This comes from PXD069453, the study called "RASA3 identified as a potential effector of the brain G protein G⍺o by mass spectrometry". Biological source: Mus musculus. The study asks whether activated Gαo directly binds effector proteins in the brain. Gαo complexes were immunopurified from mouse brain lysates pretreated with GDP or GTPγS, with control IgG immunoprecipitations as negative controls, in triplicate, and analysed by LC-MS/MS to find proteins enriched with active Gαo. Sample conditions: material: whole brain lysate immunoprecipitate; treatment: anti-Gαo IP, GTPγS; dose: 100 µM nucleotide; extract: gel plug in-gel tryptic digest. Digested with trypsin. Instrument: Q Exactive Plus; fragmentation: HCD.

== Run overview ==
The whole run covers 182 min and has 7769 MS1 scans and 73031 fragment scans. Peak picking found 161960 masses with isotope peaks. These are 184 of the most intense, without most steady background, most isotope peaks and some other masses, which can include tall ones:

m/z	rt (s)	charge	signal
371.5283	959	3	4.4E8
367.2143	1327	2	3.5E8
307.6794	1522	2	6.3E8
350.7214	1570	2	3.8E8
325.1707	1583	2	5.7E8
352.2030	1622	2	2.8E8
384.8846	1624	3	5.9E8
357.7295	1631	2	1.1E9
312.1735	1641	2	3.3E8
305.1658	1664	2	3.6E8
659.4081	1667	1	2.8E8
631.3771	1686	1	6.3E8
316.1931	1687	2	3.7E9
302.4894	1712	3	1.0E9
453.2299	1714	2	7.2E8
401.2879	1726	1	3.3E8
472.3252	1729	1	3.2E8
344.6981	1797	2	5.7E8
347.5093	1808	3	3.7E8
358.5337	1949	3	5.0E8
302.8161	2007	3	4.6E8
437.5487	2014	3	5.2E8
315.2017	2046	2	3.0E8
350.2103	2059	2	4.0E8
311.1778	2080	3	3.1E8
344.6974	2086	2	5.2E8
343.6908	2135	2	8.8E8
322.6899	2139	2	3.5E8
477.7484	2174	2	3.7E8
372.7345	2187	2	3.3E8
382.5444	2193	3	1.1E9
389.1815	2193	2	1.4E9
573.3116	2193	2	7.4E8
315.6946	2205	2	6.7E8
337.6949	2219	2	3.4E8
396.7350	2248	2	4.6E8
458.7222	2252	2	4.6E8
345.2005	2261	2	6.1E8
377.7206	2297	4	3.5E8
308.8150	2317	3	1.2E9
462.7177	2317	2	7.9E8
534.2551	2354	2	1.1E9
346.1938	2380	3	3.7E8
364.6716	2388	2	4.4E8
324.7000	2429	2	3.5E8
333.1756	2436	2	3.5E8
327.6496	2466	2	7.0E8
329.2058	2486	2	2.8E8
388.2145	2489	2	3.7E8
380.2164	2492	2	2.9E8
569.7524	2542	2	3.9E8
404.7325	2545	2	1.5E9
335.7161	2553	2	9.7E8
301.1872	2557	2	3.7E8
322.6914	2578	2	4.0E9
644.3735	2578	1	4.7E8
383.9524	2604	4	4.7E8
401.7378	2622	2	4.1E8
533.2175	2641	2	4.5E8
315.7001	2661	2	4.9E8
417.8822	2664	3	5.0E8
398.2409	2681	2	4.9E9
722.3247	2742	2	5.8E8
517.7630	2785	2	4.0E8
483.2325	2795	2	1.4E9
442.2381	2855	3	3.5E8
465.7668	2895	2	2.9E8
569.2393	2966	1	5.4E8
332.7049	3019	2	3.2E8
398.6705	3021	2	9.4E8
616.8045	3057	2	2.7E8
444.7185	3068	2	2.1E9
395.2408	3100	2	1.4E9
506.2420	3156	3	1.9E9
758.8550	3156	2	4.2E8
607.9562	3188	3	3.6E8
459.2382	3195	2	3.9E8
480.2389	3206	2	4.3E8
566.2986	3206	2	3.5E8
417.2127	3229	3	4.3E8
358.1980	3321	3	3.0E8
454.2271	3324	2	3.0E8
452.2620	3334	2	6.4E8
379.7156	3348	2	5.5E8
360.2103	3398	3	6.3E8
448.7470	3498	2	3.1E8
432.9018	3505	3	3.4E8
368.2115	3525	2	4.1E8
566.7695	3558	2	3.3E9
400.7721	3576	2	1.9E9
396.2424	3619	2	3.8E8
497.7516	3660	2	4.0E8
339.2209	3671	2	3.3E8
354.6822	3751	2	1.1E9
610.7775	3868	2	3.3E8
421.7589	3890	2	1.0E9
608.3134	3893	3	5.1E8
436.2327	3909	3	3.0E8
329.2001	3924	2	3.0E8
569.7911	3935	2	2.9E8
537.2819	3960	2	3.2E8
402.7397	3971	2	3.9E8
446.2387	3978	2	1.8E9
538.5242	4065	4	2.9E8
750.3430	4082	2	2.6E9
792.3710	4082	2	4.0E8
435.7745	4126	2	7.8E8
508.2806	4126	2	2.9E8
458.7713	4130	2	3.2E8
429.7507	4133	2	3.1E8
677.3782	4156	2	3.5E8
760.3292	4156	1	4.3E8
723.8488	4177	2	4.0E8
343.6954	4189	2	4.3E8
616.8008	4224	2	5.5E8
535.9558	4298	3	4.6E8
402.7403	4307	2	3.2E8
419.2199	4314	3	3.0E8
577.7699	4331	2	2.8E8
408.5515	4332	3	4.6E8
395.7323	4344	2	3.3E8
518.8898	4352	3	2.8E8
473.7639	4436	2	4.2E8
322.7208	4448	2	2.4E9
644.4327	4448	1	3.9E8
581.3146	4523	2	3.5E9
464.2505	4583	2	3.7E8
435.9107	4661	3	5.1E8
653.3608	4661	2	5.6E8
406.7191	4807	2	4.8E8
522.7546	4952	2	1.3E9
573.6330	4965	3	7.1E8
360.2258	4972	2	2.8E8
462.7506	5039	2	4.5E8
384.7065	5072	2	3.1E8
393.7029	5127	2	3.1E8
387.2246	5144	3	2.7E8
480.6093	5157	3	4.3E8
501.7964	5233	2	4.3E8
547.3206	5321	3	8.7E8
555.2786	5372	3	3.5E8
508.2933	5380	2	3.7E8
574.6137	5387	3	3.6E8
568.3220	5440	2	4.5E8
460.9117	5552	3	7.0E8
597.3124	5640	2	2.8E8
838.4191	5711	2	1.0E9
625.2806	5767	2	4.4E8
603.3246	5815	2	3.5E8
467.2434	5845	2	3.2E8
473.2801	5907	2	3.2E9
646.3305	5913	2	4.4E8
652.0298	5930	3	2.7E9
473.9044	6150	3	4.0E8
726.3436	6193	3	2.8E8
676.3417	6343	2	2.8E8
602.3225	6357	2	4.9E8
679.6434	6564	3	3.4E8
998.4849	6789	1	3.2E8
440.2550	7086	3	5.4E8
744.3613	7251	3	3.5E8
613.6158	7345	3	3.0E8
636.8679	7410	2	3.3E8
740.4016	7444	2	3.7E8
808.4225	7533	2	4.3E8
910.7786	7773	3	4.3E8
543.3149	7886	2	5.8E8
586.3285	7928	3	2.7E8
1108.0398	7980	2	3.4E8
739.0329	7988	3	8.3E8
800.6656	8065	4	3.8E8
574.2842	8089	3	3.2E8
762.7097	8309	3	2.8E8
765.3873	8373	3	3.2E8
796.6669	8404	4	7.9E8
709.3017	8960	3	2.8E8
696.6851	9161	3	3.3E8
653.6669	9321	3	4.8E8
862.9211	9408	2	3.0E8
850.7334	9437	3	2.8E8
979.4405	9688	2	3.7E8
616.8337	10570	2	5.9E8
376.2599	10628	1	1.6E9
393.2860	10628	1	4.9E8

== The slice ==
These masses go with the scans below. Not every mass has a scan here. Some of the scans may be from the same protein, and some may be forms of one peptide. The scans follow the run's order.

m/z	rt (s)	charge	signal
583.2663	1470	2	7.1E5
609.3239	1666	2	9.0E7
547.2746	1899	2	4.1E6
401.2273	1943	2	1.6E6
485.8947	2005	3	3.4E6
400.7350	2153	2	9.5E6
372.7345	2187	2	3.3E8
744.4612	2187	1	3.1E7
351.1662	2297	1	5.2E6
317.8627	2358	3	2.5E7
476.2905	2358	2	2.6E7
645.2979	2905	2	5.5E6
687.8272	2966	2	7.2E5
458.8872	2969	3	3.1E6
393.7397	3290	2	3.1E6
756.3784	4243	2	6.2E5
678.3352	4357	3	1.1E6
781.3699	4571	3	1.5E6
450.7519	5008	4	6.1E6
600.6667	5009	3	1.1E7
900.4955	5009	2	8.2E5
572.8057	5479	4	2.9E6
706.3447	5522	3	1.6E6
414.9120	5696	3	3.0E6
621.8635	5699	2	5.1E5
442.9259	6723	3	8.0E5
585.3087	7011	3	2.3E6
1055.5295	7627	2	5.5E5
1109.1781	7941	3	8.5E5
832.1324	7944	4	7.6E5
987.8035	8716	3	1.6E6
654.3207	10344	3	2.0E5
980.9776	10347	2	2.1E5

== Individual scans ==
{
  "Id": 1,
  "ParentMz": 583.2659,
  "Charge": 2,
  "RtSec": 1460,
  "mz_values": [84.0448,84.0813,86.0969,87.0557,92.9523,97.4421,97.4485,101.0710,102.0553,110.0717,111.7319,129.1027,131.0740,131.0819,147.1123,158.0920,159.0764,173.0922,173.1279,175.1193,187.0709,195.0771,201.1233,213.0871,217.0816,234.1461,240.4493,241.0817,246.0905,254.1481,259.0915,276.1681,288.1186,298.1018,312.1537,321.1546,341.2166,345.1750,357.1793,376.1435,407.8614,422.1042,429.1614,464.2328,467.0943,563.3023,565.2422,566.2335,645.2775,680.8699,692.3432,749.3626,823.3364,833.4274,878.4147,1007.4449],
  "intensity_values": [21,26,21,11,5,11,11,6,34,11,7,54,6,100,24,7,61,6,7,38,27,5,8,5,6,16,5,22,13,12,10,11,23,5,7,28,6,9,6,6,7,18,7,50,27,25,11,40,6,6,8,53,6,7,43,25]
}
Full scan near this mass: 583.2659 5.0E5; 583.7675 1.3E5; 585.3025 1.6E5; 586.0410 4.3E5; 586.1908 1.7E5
Identified fragments:
* 147.1123 = y1 +K
* 234.1461 = y2 +S
* 464.2328 = y4 +TE
* 563.3023 = y5 +V
* 692.3432 = y6 +E
* 749.3626 = y7 +G
* 878.4147 = y8 +E
* 1007.4449 = y9 +E
* 159.0764 = b2 +SA
* 288.1186 = b3 +E
* 129.1027 = y1-H2O
* 345.1750 = y3-H2O
* 131.0819 = a2
* 173.1279 = internal VT-CO
* 187.0709 = internal EG
* 201.1233 = internal VT
* 217.0816 = internal ES
* 241.0817 = internal EE-H2O
* 259.0915 = internal EE
* 84.0448 = immonium E-H2O
* 84.0813 = immonium K-NH3
* 102.0553 = immonium E
Peptide: SAEEGEVTESK
Confidence in the match: very strong, 99%
Source protein: 182 kDa tankyrase-1-binding protein (Tnks1bp1, P58871)

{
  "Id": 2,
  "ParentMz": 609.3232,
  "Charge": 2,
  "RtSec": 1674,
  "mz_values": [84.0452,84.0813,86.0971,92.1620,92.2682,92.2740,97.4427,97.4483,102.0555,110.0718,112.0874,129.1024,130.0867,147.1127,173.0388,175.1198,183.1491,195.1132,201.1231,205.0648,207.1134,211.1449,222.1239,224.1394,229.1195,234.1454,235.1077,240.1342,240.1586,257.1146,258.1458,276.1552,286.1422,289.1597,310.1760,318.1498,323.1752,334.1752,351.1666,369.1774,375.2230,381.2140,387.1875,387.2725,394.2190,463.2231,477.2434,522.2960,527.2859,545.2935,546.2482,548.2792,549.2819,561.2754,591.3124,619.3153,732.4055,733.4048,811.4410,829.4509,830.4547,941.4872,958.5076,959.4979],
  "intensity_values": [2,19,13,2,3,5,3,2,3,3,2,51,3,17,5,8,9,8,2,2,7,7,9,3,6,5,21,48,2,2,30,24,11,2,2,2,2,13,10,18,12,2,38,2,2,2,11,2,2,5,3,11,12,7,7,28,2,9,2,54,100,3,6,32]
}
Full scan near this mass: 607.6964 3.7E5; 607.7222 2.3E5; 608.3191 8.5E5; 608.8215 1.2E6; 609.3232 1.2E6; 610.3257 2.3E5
Identified fragments: -
Peptide: no peptide assigned

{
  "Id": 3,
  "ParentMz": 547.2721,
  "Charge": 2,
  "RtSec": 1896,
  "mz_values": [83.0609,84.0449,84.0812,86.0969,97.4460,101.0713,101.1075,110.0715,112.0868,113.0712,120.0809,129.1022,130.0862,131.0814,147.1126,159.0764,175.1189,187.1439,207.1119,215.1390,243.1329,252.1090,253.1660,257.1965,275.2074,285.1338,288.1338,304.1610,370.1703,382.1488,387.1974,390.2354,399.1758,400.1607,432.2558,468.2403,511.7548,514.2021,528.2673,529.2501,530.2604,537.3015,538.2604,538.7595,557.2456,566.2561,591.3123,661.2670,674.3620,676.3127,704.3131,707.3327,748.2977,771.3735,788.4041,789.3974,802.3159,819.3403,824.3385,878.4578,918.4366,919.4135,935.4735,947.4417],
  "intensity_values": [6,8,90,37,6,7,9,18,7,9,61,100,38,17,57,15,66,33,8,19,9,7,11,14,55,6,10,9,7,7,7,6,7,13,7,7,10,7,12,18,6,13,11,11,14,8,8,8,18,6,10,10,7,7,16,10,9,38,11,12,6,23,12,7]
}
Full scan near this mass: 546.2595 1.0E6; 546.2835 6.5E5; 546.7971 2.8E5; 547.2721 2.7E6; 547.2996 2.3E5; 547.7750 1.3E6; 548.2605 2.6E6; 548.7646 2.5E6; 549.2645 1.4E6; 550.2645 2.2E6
Identified fragments: -
Peptide: not identified

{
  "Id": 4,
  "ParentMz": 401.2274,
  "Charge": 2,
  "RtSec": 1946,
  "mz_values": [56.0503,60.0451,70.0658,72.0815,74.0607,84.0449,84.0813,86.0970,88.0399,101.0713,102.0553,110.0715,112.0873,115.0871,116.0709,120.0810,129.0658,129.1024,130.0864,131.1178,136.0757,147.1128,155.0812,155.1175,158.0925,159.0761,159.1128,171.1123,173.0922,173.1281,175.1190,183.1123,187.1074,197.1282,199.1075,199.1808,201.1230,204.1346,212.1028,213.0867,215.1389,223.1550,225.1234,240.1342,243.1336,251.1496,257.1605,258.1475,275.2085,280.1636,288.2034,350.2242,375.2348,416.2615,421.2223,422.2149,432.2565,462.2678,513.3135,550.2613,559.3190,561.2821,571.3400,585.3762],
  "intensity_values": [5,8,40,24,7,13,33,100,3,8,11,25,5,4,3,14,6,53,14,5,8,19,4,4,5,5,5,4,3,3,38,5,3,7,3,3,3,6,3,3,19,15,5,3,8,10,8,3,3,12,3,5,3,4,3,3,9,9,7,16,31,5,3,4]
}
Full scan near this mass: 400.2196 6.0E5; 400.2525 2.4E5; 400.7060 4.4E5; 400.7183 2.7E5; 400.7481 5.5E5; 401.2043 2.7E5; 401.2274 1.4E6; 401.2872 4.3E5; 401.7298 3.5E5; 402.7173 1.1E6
Identified fragments:
* 175.1190 = y1 +R
* 375.2348 = y3 +TV
* 462.2678 = y4 +S
* 559.3190 = y5 +P
* 280.1636 = y5++
* 243.1336 = b2 +LE
* 158.0925 = y1-NH3
* 257.1605 = y2-NH3
* 225.1234 = b2-H2O
* 215.1389 = a2
* 173.1281 = internal TV-CO
* 183.1123 = internal TV-H2O
* 201.1230 = internal TV
* 60.0451 = immonium S
* 70.0658 = immonium P
* 72.0815 = immonium V
* 74.0607 = immonium T
* 84.0449 = immonium E-H2O
* 86.0970 = immonium L/I
* 102.0553 = immonium E
* 112.0873 = immonium R-NH3
Peptide: LEPSTVR
Confidence in the match: strong, 85%
Source protein: Liprin-alpha 4 (Ppfia4, B8QI36)

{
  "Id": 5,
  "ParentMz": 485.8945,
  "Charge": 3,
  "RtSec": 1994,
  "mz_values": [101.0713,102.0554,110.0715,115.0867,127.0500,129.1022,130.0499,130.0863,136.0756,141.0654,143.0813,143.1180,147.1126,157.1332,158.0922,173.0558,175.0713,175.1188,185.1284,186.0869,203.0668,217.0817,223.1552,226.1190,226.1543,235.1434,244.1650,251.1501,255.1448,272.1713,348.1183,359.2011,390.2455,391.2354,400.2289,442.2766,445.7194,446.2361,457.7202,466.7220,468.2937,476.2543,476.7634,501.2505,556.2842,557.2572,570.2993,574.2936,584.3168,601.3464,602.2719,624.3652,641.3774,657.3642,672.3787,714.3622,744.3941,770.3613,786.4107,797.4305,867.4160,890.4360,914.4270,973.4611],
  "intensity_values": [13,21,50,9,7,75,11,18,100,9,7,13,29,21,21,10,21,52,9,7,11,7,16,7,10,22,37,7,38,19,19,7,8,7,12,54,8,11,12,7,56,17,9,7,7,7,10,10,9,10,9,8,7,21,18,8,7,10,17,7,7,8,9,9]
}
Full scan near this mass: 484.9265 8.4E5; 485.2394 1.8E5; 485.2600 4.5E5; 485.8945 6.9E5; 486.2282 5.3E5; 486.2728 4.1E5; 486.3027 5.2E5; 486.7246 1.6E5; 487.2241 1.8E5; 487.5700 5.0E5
Identified fragments: -
Peptide: no confident match

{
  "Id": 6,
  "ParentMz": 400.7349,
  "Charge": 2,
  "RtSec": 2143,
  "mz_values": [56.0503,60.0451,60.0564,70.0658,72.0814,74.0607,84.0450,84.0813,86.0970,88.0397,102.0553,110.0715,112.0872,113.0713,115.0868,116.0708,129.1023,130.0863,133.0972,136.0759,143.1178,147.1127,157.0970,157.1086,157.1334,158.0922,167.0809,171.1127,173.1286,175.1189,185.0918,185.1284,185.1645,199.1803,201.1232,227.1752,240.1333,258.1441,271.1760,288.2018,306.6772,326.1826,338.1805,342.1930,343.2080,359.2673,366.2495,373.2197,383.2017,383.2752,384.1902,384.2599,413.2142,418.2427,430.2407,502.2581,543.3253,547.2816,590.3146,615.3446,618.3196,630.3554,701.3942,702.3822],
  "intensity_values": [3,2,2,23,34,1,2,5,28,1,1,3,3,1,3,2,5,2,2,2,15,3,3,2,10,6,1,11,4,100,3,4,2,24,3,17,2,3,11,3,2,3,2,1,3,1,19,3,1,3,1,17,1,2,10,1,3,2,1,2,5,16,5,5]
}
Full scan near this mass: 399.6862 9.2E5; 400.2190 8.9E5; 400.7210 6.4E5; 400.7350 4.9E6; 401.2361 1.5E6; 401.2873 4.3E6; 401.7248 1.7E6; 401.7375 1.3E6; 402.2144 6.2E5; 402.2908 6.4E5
Identified fragments:
* 175.1189 = y1 +R
* 343.2080 = y3 +PA
* 430.2407 = y4 +S
* 543.3253 = y5 +L
* 630.3554 = y6 +S
* 701.3942 = y7 +A
* 171.1127 = b2 +VA
* 258.1441 = b3 +S
* 157.1086 = y1-H2O
* 158.0922 = y1-NH3
* 326.1826 = y3-NH3
* 413.2142 = y4-NH3
* 306.6772 = y6-H2O++
* 342.1930 = y7-H2O++
* 240.1333 = b3-H2O
* 143.1178 = a2
* 157.0970 = internal SP-CO
* 167.0809 = internal SP-H2O
* 173.1286 = internal SL-CO
* 185.0918 = internal SP
* 201.1232 = internal SL
* 60.0451 = immonium S
* 70.0658 = immonium P
* 72.0814 = immonium V
* 86.0970 = immonium L/I
* 112.0872 = immonium R-NH3
Peptide: VASLSPAR
Confidence in the match: very strong, 99%
Source protein: Synaptopodin (Synpo, Q8CC35)

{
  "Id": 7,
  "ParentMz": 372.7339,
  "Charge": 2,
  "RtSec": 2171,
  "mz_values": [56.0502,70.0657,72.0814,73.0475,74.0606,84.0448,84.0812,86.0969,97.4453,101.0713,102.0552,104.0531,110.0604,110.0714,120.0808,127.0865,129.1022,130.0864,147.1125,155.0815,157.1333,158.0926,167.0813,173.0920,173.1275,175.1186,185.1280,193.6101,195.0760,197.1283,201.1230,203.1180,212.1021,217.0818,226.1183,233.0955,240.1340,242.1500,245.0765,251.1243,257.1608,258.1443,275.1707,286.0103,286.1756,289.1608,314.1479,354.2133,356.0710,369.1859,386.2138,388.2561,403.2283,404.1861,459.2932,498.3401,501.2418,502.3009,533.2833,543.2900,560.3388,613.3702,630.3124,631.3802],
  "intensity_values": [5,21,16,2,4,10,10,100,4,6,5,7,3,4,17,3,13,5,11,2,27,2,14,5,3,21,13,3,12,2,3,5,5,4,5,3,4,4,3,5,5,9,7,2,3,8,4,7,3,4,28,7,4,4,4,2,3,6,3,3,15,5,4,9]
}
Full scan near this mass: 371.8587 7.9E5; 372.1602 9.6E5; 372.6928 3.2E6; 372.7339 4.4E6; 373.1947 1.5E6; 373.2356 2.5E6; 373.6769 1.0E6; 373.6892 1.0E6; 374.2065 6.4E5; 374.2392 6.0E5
Identified fragments:
* 147.1125 = y1 +K
* 275.1707 = y2 +Q
* 388.2561 = y3 +L
* 459.2932 = y4 +A
* 560.3388 = y5 +T
* 631.3802 = y6 +A
* 185.1280 = b2 +LA
* 286.1756 = b3 +T
* 129.1022 = y1-H2O
* 130.0864 = y1-NH3
* 257.1608 = y2-H2O
* 258.1443 = y2-NH3
* 613.3702 = y6-H2O
* 157.1333 = a2
* 74.0606 = immonium T
* 84.0448 = immonium Q-NH3
* 84.0812 = immonium K-NH3
* 86.0969 = immonium L/I
* 101.0713 = immonium Q
Peptide: LATALQK
Confidence in the match: very strong, 98%
Source protein: Tropomyosin alpha-1 chain (Tpm1, P58771) (or a close relative)

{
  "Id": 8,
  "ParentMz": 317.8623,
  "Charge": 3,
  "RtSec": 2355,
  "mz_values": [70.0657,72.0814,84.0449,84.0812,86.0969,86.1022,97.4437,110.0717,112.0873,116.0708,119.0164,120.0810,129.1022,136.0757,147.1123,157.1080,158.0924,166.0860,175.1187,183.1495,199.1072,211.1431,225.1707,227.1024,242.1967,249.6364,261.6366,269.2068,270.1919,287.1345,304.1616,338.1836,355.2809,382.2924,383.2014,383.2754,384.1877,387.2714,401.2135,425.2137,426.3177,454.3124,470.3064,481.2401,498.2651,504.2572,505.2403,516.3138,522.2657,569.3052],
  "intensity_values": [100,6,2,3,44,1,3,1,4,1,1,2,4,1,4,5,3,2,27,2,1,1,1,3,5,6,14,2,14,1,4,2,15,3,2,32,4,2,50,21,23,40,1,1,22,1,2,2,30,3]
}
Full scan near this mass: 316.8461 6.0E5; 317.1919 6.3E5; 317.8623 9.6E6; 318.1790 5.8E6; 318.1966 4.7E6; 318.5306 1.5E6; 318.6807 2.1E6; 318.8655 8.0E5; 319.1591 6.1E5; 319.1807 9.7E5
Identified fragments:
* 175.1187 = y1 +R
* 304.1616 = y2 +E
* 401.2135 = y3 +P
* 498.2651 = y4 +P
* 249.6364 = y4++
* 569.3052 = y5 +A
* 270.1919 = b2 +RI
* 383.2754 = b3 +I
* 454.3124 = b4 +A
* 157.1080 = y1-H2O
* 158.0924 = y1-NH3
* 287.1345 = y2-NH3
* 383.2014 = y3-H2O
* 384.1877 = y3-NH3
* 481.2401 = y4-NH3
* 242.1967 = a2
* 355.2809 = a3
* 426.3177 = a4
* 199.1072 = internal PE-CO
* 227.1024 = internal PE
* 70.0657 = immonium P
* 84.0449 = immonium E-H2O
* 86.0969 = immonium L/I
* 112.0873 = immonium R-NH3
Peptide: RIIAPPER
Confidence in the match: very strong, 99%
Source protein: Capping protein inhibiting regulator of actin like (Cracdl, E9Q3M9)

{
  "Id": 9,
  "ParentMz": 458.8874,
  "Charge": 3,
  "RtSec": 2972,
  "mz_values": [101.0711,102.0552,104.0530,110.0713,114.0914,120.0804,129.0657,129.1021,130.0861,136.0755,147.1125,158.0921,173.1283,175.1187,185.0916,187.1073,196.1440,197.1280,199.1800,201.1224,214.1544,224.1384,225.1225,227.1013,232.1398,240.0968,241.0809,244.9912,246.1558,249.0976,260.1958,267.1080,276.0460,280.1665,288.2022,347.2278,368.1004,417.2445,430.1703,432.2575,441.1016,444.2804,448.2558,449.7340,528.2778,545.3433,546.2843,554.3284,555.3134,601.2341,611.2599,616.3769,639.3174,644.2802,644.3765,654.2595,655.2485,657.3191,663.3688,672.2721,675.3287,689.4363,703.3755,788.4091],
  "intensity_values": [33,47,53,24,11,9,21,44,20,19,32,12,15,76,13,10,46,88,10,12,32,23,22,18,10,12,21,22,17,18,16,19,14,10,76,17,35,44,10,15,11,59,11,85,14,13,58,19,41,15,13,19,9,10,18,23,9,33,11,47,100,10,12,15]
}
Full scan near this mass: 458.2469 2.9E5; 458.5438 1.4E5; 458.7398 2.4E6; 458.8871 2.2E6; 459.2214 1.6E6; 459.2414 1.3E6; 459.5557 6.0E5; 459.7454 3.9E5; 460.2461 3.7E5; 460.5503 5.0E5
Identified fragments:
* 147.1125 = y1 +K
* 260.1958 = y2 +I
* 347.2278 = y3 +S
* 444.2804 = y4 +P
* 703.3755 = y6 +MQ
* 267.1080 = b2 +EH
* 430.1703 = b3 +Y
* 601.2341 = b5 +GN
* 672.2721 = b6 +A
* 129.1021 = y1-H2O
* 130.0861 = y1-NH3
* 554.3284 = y5-H2O
* 555.3134 = y5-NH3
* 249.0976 = b2-H2O
* 654.2595 = b6-H2O
* 655.2485 = b6-NH3
* 102.0552 = a1
* 644.2802 = a6
* 101.0711 = immonium Q
* 104.0530 = immonium M
* 110.0713 = immonium H
* 136.0755 = immonium Y
Peptide: EHYGNAMQPSIK
Confidence in the match: very strong, 99%
Source protein: Phytanoyl-CoA hydroxylase-interacting protein-like (Phyhipl, Q8BGT8)

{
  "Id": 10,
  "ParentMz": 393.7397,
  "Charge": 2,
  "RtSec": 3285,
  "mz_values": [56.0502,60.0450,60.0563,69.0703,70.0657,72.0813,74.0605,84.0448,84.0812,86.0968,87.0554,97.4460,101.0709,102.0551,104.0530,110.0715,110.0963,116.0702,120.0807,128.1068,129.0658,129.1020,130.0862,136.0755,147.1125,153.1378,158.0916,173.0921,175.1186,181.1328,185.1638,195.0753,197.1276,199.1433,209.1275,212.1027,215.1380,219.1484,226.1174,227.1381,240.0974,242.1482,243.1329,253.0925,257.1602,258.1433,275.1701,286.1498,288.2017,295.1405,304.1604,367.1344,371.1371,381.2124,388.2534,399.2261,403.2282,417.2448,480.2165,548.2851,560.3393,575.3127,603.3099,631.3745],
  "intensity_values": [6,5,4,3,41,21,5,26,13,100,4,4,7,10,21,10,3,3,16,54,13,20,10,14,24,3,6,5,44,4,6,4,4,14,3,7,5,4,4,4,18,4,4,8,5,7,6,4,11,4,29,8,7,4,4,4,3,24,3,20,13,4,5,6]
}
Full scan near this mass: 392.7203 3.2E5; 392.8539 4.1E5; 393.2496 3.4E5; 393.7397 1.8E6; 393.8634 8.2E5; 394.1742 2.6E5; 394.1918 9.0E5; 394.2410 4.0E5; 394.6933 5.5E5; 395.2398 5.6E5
Against scan 7, the neutral mass is about 42.01 Da heavier. Recurring here: that scan's y1, y2, y3, y5 and y6. Shifted by that mass: that scan's b2 to 227.1381.
Identified fragments:
* 147.1125 = y1 +K
* 275.1701 = y2 +Q
* 388.2534 = y3 +L
* 560.3393 = y5 +TA
* 631.3745 = y6 +A
* 227.1381 = b2 +(+42.01)-LA
* 399.2261 = b4 +TA
* 129.1020 = y1-H2O
* 130.0862 = y1-NH3
* 257.1602 = y2-H2O
* 258.1433 = y2-NH3
* 209.1275 = b2-H2O
* 381.2124 = b4-H2O
* 128.1068 = a1
* 199.1433 = a2
* 74.0605 = immonium T
* 84.0448 = immonium Q-NH3
* 84.0812 = immonium K-NH3
* 86.0968 = immonium L/I
* 101.0709 = immonium Q
Peptide: (+42.01)-LATALQK
Confidence in the match: moderate, 75%
Source protein: Tropomyosin alpha-1 chain (Tpm1, P58771) (or a close relative), if the peptide is right

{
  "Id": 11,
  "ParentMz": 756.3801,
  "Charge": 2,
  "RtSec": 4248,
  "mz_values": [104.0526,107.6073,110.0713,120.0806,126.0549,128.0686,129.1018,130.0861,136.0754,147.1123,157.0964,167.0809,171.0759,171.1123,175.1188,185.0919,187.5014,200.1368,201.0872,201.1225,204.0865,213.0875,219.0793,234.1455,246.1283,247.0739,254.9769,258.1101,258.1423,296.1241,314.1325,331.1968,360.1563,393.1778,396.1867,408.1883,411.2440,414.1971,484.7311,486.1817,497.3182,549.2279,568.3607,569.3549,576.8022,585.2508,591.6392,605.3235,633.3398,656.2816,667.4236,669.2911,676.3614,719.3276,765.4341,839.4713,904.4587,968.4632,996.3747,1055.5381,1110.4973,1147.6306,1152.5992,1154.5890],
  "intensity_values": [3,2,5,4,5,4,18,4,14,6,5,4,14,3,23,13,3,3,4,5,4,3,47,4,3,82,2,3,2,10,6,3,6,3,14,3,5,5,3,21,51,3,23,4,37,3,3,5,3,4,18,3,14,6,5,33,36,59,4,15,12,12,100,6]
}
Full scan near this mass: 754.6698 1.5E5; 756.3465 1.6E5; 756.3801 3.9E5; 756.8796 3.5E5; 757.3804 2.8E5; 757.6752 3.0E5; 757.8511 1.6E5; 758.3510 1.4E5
Identified fragments:
* 175.1188 = y1 +R
* 497.3182 = y4 +PPK
* 568.3607 = y5 +A
* 667.4236 = y6 +V
* 839.4713 = y8 +GD
* 1055.5381 = y10 +SE
* 1152.5992 = y11 +P
* 576.8022 = y11++
* 633.3398 = y12++ +L
* 247.0739 = b2 +DM
* 360.1563 = b3 +L
* 219.0793 = a2
* 157.0964 = internal PS-CO
* 167.0809 = internal PS-H2O
* 171.1123 = internal VA
* 185.0919 = internal PS
* 296.1241 = internal PSE-H2O
* 314.1325 = internal PSE
* 486.1817 = internal PSEGD
* 585.2508 = internal PSEGDV
* 104.0526 = immonium M
Peptide: DMLPSEGDVAPPKR
Confidence in the match: very strong, 99%
Source protein: Capping protein inhibiting regulator of actin like (Cracdl, E9Q3M9)

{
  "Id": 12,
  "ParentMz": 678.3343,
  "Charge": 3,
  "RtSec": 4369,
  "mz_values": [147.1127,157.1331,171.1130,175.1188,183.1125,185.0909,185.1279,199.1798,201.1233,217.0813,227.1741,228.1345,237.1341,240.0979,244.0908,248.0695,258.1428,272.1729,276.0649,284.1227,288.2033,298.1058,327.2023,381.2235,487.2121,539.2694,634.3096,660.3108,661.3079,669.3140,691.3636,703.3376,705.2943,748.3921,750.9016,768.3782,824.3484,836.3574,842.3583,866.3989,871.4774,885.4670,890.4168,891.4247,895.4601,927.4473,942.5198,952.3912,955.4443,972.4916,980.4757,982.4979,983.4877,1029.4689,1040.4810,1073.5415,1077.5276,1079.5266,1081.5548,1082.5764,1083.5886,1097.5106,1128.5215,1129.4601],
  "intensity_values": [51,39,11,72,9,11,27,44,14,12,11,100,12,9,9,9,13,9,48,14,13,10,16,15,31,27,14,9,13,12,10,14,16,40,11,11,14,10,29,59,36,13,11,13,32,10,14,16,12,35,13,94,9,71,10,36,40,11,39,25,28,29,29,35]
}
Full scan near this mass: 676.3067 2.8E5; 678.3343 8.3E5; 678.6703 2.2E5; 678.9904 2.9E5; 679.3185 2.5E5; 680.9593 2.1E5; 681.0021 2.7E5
Identified fragments:
* 147.1127 = y1 +K
* 381.2235 = y3 +PH
* 980.4757 = y9
* 1077.5276 = y10 +P
* 539.2694 = y10++
* 487.2121 = b4
* 842.3583 = b9
* 955.4443 = b10 +I
* 866.3989 = y8-NH3
* 824.3484 = b9-H2O
* 927.4473 = a10
Peptide: HMAFPGGGSIPPEGNTTPHK with an M+1 precursor
Confidence in the match: strong, 85%
Source protein: Capping protein inhibiting regulator of actin like (Cracdl, E9Q3M9)

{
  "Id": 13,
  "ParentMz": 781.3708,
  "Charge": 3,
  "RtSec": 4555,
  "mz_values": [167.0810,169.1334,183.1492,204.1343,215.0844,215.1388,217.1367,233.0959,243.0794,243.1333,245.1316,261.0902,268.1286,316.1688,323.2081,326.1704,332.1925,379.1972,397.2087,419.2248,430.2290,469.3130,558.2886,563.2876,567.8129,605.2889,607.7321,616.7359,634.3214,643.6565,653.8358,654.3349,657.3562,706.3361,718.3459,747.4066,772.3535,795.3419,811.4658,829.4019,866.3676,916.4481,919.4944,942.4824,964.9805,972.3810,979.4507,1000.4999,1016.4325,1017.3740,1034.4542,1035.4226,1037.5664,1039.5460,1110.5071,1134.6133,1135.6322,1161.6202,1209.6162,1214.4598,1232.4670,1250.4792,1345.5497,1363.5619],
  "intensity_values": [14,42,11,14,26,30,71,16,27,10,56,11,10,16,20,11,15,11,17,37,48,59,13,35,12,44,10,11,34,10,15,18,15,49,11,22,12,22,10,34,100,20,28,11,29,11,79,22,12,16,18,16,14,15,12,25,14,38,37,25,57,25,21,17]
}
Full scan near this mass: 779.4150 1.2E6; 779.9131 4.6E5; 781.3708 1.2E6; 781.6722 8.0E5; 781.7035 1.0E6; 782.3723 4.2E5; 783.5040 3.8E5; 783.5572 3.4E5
Identified fragments:
* 469.3130 = y4
* 811.4658 = y8
* 1037.5664 = y10 +PE
* 1134.6133 = y11 +P
* 567.8129 = y11++
* 245.1316 = b2 +IM
* 316.1688 = b3 +A
* 1034.4542 = b19++
* 916.4481 = y17-H3PO4++
* 964.9805 = y18-H3PO4++
* 1000.4999 = y19-H3PO4++
* 1110.5071 = b10-H3PO4
* 217.1367 = a2
* 323.2081 = internal PPK
Peptide: IMAPPERDMS(+79.97)PPEGDVAPPKK
Confidence in the match: moderate, 80%
Source protein: Capping protein inhibiting regulator of actin like (Cracdl, E9Q3M9), if the peptide is right

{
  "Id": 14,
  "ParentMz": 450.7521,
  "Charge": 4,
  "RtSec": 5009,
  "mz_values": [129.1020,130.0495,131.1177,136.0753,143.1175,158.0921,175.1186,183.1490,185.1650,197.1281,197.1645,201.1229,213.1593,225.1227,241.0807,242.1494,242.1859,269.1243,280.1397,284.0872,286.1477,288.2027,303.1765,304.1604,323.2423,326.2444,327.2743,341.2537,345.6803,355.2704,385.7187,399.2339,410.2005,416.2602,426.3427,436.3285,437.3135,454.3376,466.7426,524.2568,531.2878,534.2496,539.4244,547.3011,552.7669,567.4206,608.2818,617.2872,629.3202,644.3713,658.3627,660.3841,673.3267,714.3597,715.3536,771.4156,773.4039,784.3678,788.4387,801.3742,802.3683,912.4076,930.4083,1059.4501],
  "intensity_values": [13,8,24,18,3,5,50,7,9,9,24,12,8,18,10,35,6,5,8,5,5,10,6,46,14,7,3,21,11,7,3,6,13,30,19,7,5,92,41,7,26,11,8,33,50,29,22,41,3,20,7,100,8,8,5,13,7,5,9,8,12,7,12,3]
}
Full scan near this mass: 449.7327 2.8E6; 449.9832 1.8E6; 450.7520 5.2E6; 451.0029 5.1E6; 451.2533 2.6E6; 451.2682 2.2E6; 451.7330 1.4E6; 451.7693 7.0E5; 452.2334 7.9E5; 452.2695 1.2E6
Identified fragments:
* 175.1186 = y1 +R
* 304.1604 = y2 +E
* 534.2496 = y4 +TE
* 345.6803 = y5++ +R
* 410.2005 = y6++ +E
* 466.7426 = y7++ +L
* 524.2568 = y8++ +D
* 552.7669 = y9++ +G
* 617.2872 = y10++ +E
* 242.1859 = b2 +KL
* 341.2537 = b3 +V
* 454.3376 = b4 +I
* 567.4206 = b5 +I
* 158.0921 = y1-NH3
* 286.1477 = y2-H2O
* 673.3267 = y5-NH3
* 802.3683 = y6-NH3
* 608.2818 = y10-H2O++
* 323.2423 = b3-H2O
* 436.3285 = b4-H2O
* 437.3135 = b4-NH3
* 426.3427 = a4
* 539.4244 = a5
* 185.1650 = internal LV-CO
* 213.1593 = internal LV
* 326.2444 = internal LVI
* 399.2339 = internal LER
Peptide: KLVIIEGDLERTEER
Confidence in the match: very strong, 99%
Source protein: Tropomyosin alpha-3 chain (Tpm3, P21107)

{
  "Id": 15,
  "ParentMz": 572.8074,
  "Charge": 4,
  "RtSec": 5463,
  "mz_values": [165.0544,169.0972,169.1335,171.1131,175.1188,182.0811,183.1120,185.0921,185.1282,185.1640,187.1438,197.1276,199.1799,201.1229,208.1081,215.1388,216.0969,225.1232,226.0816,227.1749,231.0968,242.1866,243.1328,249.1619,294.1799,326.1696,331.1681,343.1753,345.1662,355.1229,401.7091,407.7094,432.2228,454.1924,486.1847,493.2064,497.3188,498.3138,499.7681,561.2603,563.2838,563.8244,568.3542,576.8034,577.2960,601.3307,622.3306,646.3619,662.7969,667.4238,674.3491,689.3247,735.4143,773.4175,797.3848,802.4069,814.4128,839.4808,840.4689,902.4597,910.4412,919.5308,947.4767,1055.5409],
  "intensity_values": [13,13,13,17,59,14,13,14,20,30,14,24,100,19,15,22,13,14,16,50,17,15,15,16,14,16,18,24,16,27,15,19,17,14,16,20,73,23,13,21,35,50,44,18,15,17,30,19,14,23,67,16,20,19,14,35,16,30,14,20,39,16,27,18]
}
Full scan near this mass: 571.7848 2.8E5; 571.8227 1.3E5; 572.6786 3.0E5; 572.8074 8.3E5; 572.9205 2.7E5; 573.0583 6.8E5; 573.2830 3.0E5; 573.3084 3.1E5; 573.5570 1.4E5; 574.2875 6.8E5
Against scan 11, the neutral mass is about 776.45 Da heavier. Recurring here: scan 11's y1, y4, y5, y6, y10 and y11++.
Identified fragments:
* 175.1188 = y1 +R
* 497.3188 = y4 +PPK
* 249.1619 = y4++
* 568.3542 = y5 +A
* 667.4238 = y6 +V
* 1055.5409 = y10
* 576.8034 = y11++ +P
* 947.4767 = y17++
* 227.1749 = b2 +II
* 199.1799 = a2
* 486.1847 = internal PSEGD
Peptide: IIAPPERDMLPSEGDVAPPKR
Confidence in the match: strong, 90%
Source protein: Capping protein inhibiting regulator of actin like (Cracdl, E9Q3M9)

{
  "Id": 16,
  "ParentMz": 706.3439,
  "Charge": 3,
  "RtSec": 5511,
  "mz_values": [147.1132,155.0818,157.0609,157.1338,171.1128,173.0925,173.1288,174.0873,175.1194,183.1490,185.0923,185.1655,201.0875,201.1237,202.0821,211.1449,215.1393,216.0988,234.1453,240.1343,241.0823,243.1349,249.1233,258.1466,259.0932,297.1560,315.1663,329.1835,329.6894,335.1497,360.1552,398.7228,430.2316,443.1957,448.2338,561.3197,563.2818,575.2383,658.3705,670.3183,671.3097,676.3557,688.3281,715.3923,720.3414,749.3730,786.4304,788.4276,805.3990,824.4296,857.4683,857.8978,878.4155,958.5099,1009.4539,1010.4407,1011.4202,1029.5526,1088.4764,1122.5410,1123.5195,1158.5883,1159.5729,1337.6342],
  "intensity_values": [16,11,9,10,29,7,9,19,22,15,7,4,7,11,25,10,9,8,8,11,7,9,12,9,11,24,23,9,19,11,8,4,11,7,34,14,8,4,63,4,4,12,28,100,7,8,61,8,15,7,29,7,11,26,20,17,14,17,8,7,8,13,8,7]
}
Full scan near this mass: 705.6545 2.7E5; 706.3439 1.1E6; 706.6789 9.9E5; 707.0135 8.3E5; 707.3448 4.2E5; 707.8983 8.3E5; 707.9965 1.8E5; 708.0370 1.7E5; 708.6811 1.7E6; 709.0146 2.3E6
Identified fragments:
* 175.1194 = y1 +R
* 335.1497 = y2 +C(+57.02)
* 448.2338 = y3 +I
* 561.3197 = y4 +I
* 658.3705 = y5 +P
* 329.6894 = y5++
* 715.3923 = y6 +G
* 786.4304 = y7 +A
* 857.4683 = y8 +A
* 958.5099 = y9 +T
* 1029.5526 = y10 +A
* 1158.5883 = y11 +E
* 202.0821 = b2 +NS
* 315.1663 = b3 +I
* 1088.4764 = b9
* 297.1560 = b3-H2O
* 174.0873 = a2
* 155.0818 = internal GP
* 173.0925 = internal AT
* 173.1288 = internal SI-CO
* 183.1490 = internal PI-CO
* 201.0875 = internal EA
* 201.1237 = internal SI
* 211.1449 = internal PI
* 215.1393 = internal IE-CO
* 240.1343 = internal EK-H2O
* 241.0823 = internal EE-H2O
* 243.1349 = internal IE
* 258.1466 = internal EK
* 259.0932 = internal EE
* 329.1835 = internal KEA
* 430.2316 = internal KEAT
Peptide: NSIEEEEKEATAAGPIIC(+57.02)R
Confidence in the match: very strong, 99%
Source protein: Proton myo-inositol cotransporter (Slc2a13, Q3UHK1)

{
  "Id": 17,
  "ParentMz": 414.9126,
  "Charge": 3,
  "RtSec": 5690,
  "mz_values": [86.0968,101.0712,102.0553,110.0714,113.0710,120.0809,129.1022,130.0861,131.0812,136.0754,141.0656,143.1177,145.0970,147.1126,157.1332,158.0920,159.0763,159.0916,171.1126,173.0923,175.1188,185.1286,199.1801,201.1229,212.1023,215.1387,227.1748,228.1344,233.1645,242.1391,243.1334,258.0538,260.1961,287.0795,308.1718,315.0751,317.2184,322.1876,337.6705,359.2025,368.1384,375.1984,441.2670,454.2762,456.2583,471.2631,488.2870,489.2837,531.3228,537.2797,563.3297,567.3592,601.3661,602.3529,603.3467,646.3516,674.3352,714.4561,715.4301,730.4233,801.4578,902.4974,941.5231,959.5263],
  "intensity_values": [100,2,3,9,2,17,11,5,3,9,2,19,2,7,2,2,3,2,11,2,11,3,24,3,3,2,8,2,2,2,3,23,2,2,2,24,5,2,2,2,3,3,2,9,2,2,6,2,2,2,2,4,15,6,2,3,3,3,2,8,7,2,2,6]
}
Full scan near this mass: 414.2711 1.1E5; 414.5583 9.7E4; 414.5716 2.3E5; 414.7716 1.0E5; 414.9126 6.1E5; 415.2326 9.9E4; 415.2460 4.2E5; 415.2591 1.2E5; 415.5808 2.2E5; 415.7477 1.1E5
Identified fragments:
* 147.1126 = y1 +K
* 260.1961 = y2 +I
* 317.2184 = y3 +G
* 454.2762 = y4 +H
* 567.3592 = y5 +I
* 730.4233 = y6 +Y
* 801.4578 = y7 +A
* 959.5263 = y9 +GT
* 171.1126 = b2 +LG
* 129.1022 = y1-H2O
* 130.0861 = y1-NH3
* 941.5231 = y9-H2O
* 471.2631 = y9-H2O++
* 143.1177 = a2
* 131.0812 = internal GT-CO
* 141.0656 = internal GT-H2O
* 145.0970 = internal TA-CO
* 159.0763 = internal GT
* 173.0923 = internal TA
* 228.1344 = internal GLG
* 308.1718 = internal IHG
* 86.0968 = immonium L/I
* 110.0714 = immonium H
* 136.0754 = immonium Y
Peptide: LGLGTAYIHGIK
Confidence in the match: very strong, 99%
Source protein: Dolichol-phosphate mannosyltransferase subunit 1 (Dpm1, O70152)

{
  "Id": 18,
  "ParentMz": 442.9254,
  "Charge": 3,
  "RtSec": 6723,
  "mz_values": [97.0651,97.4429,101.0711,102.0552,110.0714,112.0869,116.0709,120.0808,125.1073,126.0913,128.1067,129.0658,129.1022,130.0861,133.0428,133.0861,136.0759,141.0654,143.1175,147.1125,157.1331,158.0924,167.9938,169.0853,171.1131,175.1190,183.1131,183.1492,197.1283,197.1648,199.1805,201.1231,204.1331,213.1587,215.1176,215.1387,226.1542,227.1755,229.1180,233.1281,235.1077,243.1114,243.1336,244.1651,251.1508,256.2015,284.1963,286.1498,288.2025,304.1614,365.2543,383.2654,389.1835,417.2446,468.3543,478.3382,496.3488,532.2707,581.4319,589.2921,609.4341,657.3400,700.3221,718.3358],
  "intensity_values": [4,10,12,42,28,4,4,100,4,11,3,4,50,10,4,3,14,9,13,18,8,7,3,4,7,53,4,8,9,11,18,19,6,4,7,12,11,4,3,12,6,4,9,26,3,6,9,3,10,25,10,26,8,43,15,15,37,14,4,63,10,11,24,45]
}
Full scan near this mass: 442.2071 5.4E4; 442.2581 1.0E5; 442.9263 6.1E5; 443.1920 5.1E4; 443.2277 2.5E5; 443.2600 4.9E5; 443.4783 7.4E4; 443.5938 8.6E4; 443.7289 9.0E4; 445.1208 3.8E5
Identified fragments:
* 175.1190 = y1 +R
* 304.1614 = y2 +E
* 417.2446 = y3 +L
* 532.2707 = y4 +D
* 589.2921 = y5 +G
* 718.3358 = y6 +E
* 171.1131 = b1 +(+42.01)-K
* 284.1963 = b2 +L
* 383.2654 = b3 +V
* 496.3488 = b4 +I
* 609.4341 = b5 +I
* 158.0924 = y1-NH3
* 286.1498 = y2-H2O
* 700.3221 = y6-H2O
* 365.2543 = b3-H2O
* 478.3382 = b4-H2O
* 143.1175 = a1
* 256.2015 = a2
* 468.3543 = a4
* 199.1805 = internal II-CO
* 201.1231 = internal DL-CO
* 213.1587 = internal LV
* 215.1387 = internal IE-CO
* 227.1755 = internal II
* 229.1180 = internal DL
* 243.1336 = internal IE
* 102.0552 = immonium E
* 112.0869 = immonium R-NH3
Peptide: (+42.01)-KLVIIEGDLER
Confidence in the match: moderate, 75%
Source protein: Tropomyosin alpha-3 chain (Tpm3, P21107), if the peptide is right

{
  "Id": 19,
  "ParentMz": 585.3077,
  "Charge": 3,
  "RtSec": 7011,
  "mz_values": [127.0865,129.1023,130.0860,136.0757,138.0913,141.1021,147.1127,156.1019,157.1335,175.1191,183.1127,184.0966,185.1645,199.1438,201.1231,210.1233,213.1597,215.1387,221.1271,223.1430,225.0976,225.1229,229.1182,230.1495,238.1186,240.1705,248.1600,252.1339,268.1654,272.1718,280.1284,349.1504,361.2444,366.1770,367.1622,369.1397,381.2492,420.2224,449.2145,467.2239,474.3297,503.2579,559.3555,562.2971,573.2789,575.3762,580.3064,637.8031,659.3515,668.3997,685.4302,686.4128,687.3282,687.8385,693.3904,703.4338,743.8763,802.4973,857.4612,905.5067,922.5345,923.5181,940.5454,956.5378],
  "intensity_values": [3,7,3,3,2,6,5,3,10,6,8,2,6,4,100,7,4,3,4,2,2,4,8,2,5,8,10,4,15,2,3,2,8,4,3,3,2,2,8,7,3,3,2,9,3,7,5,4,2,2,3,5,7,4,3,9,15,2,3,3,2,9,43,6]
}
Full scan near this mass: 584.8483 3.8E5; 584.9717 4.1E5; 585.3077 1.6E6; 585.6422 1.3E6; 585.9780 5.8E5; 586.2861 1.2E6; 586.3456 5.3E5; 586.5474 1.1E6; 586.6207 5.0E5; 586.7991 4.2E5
Identified fragments:
* 175.1191 = y1 +R
* 503.2579 = y4 +AQE
* 252.1339 = y4++
* 659.3515 = y5 +R
* 573.2789 = y9++
* 637.8031 = y10++ +E
* 687.3282 = y11++ +V
* 743.8763 = y12++ +L
* 268.1654 = b2 +(+26.02)-IQ
* 381.2492 = b3 +L
* 240.1705 = a2
Peptide: (+26.02)-IQLVEEELDRAQER
Confidence in the match: strong, 85%
Source protein: Tropomyosin alpha-1 chain (Tpm1, P58771) (or a close relative)

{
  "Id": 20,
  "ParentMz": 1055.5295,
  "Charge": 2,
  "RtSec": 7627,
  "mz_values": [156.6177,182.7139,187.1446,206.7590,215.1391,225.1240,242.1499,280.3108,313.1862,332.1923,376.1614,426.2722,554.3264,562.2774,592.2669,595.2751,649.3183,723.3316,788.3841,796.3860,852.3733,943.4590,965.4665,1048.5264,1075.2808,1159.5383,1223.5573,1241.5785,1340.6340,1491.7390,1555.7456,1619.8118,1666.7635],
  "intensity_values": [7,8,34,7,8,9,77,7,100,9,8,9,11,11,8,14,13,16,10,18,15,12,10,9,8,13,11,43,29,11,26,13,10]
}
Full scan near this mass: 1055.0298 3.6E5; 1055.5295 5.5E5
Identified fragments: -
Peptide: none found

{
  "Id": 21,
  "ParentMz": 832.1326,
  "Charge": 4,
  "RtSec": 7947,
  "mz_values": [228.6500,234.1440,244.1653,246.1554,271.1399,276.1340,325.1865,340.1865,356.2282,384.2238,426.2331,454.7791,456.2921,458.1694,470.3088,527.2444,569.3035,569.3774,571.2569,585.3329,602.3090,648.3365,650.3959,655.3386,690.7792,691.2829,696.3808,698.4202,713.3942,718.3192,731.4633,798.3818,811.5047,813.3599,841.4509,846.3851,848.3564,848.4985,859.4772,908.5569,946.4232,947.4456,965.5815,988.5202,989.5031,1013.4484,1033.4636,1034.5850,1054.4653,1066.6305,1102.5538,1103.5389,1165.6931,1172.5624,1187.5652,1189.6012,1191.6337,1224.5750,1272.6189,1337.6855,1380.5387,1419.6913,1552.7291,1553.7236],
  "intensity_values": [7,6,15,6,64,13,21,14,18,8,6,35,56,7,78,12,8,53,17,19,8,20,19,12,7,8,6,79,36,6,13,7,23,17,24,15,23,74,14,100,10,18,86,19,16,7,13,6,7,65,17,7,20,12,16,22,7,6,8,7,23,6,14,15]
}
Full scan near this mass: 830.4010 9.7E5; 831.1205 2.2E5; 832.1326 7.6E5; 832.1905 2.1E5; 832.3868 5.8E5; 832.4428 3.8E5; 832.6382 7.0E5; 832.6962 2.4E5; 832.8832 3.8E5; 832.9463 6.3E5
Identified fragments:
* 246.1554 = y2 +AR
* 456.2921 = y4 +PI
* 228.6500 = y4++
* 585.3329 = y5 +E
* 713.3942 = y6 +Q
* 841.4509 = y7 +Q
* 988.5202 = y8 +F
* 1102.5538 = y9 +N
* 1189.6012 = y10 +S
* 1380.5387 = b12
* 690.7792 = b12++
* 848.3564 = b15++ +PFA
* 1172.5624 = y10-NH3
* 340.1865 = internal EPI
* 691.2829 = b12++ isotope
Peptide: (-17.03)-QRDHGEVGMEEEPFALGAEASNFQQEPIAR
Confidence in the match: strong, 90%
Source protein: Synaptopodin (Synpo, Q8CC35)

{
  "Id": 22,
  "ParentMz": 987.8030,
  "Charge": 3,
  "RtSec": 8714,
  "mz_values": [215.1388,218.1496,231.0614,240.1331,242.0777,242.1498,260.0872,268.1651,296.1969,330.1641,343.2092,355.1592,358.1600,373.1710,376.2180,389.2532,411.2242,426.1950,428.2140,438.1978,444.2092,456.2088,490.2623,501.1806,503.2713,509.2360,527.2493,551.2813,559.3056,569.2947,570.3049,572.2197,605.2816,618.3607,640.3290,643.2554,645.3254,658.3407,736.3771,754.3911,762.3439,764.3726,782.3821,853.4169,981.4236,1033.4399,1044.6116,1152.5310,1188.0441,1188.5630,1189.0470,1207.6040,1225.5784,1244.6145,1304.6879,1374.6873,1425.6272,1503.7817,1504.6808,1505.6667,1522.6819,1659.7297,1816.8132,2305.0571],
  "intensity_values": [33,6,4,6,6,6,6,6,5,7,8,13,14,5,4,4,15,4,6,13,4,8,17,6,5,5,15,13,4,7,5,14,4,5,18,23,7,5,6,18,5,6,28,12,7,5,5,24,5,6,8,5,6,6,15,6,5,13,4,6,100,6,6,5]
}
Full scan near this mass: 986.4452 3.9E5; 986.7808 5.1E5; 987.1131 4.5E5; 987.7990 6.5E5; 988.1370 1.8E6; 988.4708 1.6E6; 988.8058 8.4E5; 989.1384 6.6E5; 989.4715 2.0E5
Identified fragments:
* 218.1496 = y2 +AK
* 376.2180 = y4 +SA
* 490.2623 = y5 +N
* 605.2816 = y6 +D
* 1425.6272 = y13
* 1522.6819 = y14 +P
* 1659.7297 = y15 +H
* 1152.5310 = y21++
* 1188.0441 = y22++ +A
* 215.1388 = b2 +TL
* 330.1641 = b3 +D
* 658.3407 = b7
* 1504.6808 = y14-H2O
* 1505.6667 = y14-NH3
* 456.2088 = b5-H2O
* 569.2947 = b6-H2O
* 640.3290 = b7-H2O
* 242.0777 = internal DGS-H2O
* 260.0872 = internal DGS
* 268.1651 = internal APV
* 296.1969 = internal PVV
* 373.1710 = internal LDGS
* 411.2242 = internal PVVD
* 645.3254 = internal PVVDFS
Peptide: TLDGSLAPVVDFSHPPEFSSC(+57.02)LDNSAAK
Confidence in the match: strong, 90%
Source protein: Capping protein inhibiting regulator of actin like (Cracdl, E9Q3M9)

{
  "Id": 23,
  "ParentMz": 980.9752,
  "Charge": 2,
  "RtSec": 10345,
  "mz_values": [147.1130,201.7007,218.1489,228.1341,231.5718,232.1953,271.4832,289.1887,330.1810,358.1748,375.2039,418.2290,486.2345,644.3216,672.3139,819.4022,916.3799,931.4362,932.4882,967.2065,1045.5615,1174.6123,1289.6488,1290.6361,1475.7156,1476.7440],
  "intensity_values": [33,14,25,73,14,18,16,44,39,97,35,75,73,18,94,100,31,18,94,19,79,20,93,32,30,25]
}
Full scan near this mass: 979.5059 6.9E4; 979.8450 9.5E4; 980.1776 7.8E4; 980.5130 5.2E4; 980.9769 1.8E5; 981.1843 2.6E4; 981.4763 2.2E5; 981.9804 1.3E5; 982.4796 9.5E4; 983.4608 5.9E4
Identified fragments:
* 147.1130 = y1 +K
* 218.1489 = y2 +A
* 289.1887 = y3 +A
* 418.2290 = y4 +E
* 819.4022 = y7 +C(+57.02)QL
* 932.4882 = y8 +L
* 1045.5615 = y9 +L
* 1174.6123 = y10 +E
* 1289.6488 = y11 +D
* 1475.7156 = y12 +W
* 358.1748 = b3 +(-17.03)-QFV
* 486.2345 = b4 +Q
* 672.3139 = b5 +W
* 916.3799 = b7 +DE
* 330.1810 = a3
* 644.3216 = a5
* 228.1341 = internal VQ
* 375.2039 = internal FVQ
Peptide: (-17.03)-QFVQWDELLC(+57.02)QLEAAK
Confidence in the match: very strong, 99%
Source protein: Dynactin subunit 3 (Dctn3, Q9Z0Y1)

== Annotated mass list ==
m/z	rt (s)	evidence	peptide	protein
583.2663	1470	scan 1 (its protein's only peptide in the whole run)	SAEEGEVTESK	Tnks1bp1 (rests on one peptide)
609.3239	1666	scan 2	no label	-
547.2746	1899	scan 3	no label	-
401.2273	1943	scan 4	LEPSTVR	Ppfia4
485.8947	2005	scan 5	no label	-
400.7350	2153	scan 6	VASLSPAR	Synpo
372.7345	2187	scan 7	LATALQK	Tpm1 (or a close relative)
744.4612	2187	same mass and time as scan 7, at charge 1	LATALQK	Tpm1 (or a close relative)
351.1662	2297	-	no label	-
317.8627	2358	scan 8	RIIAPPER	Cracdl
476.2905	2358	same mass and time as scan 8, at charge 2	RIIAPPER	Cracdl
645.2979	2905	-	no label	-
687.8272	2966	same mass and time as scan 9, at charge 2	EHYGNAMQPSIK	Phyhipl
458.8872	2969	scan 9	EHYGNAMQPSIK	Phyhipl
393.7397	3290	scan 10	(+42.01)-LATALQK (uncertain)	Tpm1 (or a close relative), if the peptide is right
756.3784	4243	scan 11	DMLPSEGDVAPPKR	Cracdl
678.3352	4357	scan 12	HMAFPGGGSIPPEGNTTPHK with an M+1 precursor	Cracdl
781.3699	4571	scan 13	IMAPPERDMS(+79.97)PPEGDVAPPKK (uncertain)	Cracdl, if the peptide is right
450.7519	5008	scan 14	KLVIIEGDLERTEER	Tpm3
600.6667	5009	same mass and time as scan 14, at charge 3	KLVIIEGDLERTEER	Tpm3
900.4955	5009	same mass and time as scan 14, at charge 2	KLVIIEGDLERTEER	Tpm3
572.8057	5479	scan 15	IIAPPERDMLPSEGDVAPPKR	Cracdl
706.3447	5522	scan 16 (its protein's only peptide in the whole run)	NSIEEEEKEATAAGPIIC(+57.02)R	Slc2a13 (rests on one peptide)
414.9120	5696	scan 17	LGLGTAYIHGIK	Dpm1
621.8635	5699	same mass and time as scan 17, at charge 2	LGLGTAYIHGIK	Dpm1
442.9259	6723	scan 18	(+42.01)-KLVIIEGDLER (uncertain)	Tpm3, if the peptide is right
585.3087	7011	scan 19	(+26.02)-IQLVEEELDRAQER	Tpm1 (or a close relative)
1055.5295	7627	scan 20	no label	-
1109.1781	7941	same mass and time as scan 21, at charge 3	(-17.03)-QRDHGEVGMEEEPFALGAEASNFQQEPIAR	Synpo
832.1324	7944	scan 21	(-17.03)-QRDHGEVGMEEEPFALGAEASNFQQEPIAR	Synpo
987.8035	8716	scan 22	TLDGSLAPVVDFSHPPEFSSC(+57.02)LDNSAAK	Cracdl
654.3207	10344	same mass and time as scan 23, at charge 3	(-17.03)-QFVQWDELLC(+57.02)QLEAAK	Dctn3
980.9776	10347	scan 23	(-17.03)-QFVQWDELLC(+57.02)QLEAAK	Dctn3

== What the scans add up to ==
- Scans 6 and 21: 2 peptides of Synaptopodin (Synpo, Q8CC35). These scans cover residues 639-668 and 761-768 of its 929 residues.
- Scans 7 and 19: 2 peptides of Tropomyosin alpha-1 chain (Tpm1, P58771). These scans cover residues 92-112 of its 284 residues. Each could also come from a close relative. Scan 10 may belong here too.
- Scans 8, 11, 12, 15 and 22: 5 peptides of Capping protein inhibiting regulator of actin like (Cracdl, E9Q3M9). These scans cover residues 202-229, 435-454 and 476-497 of its 1175 residues. Scan 13 may belong here too.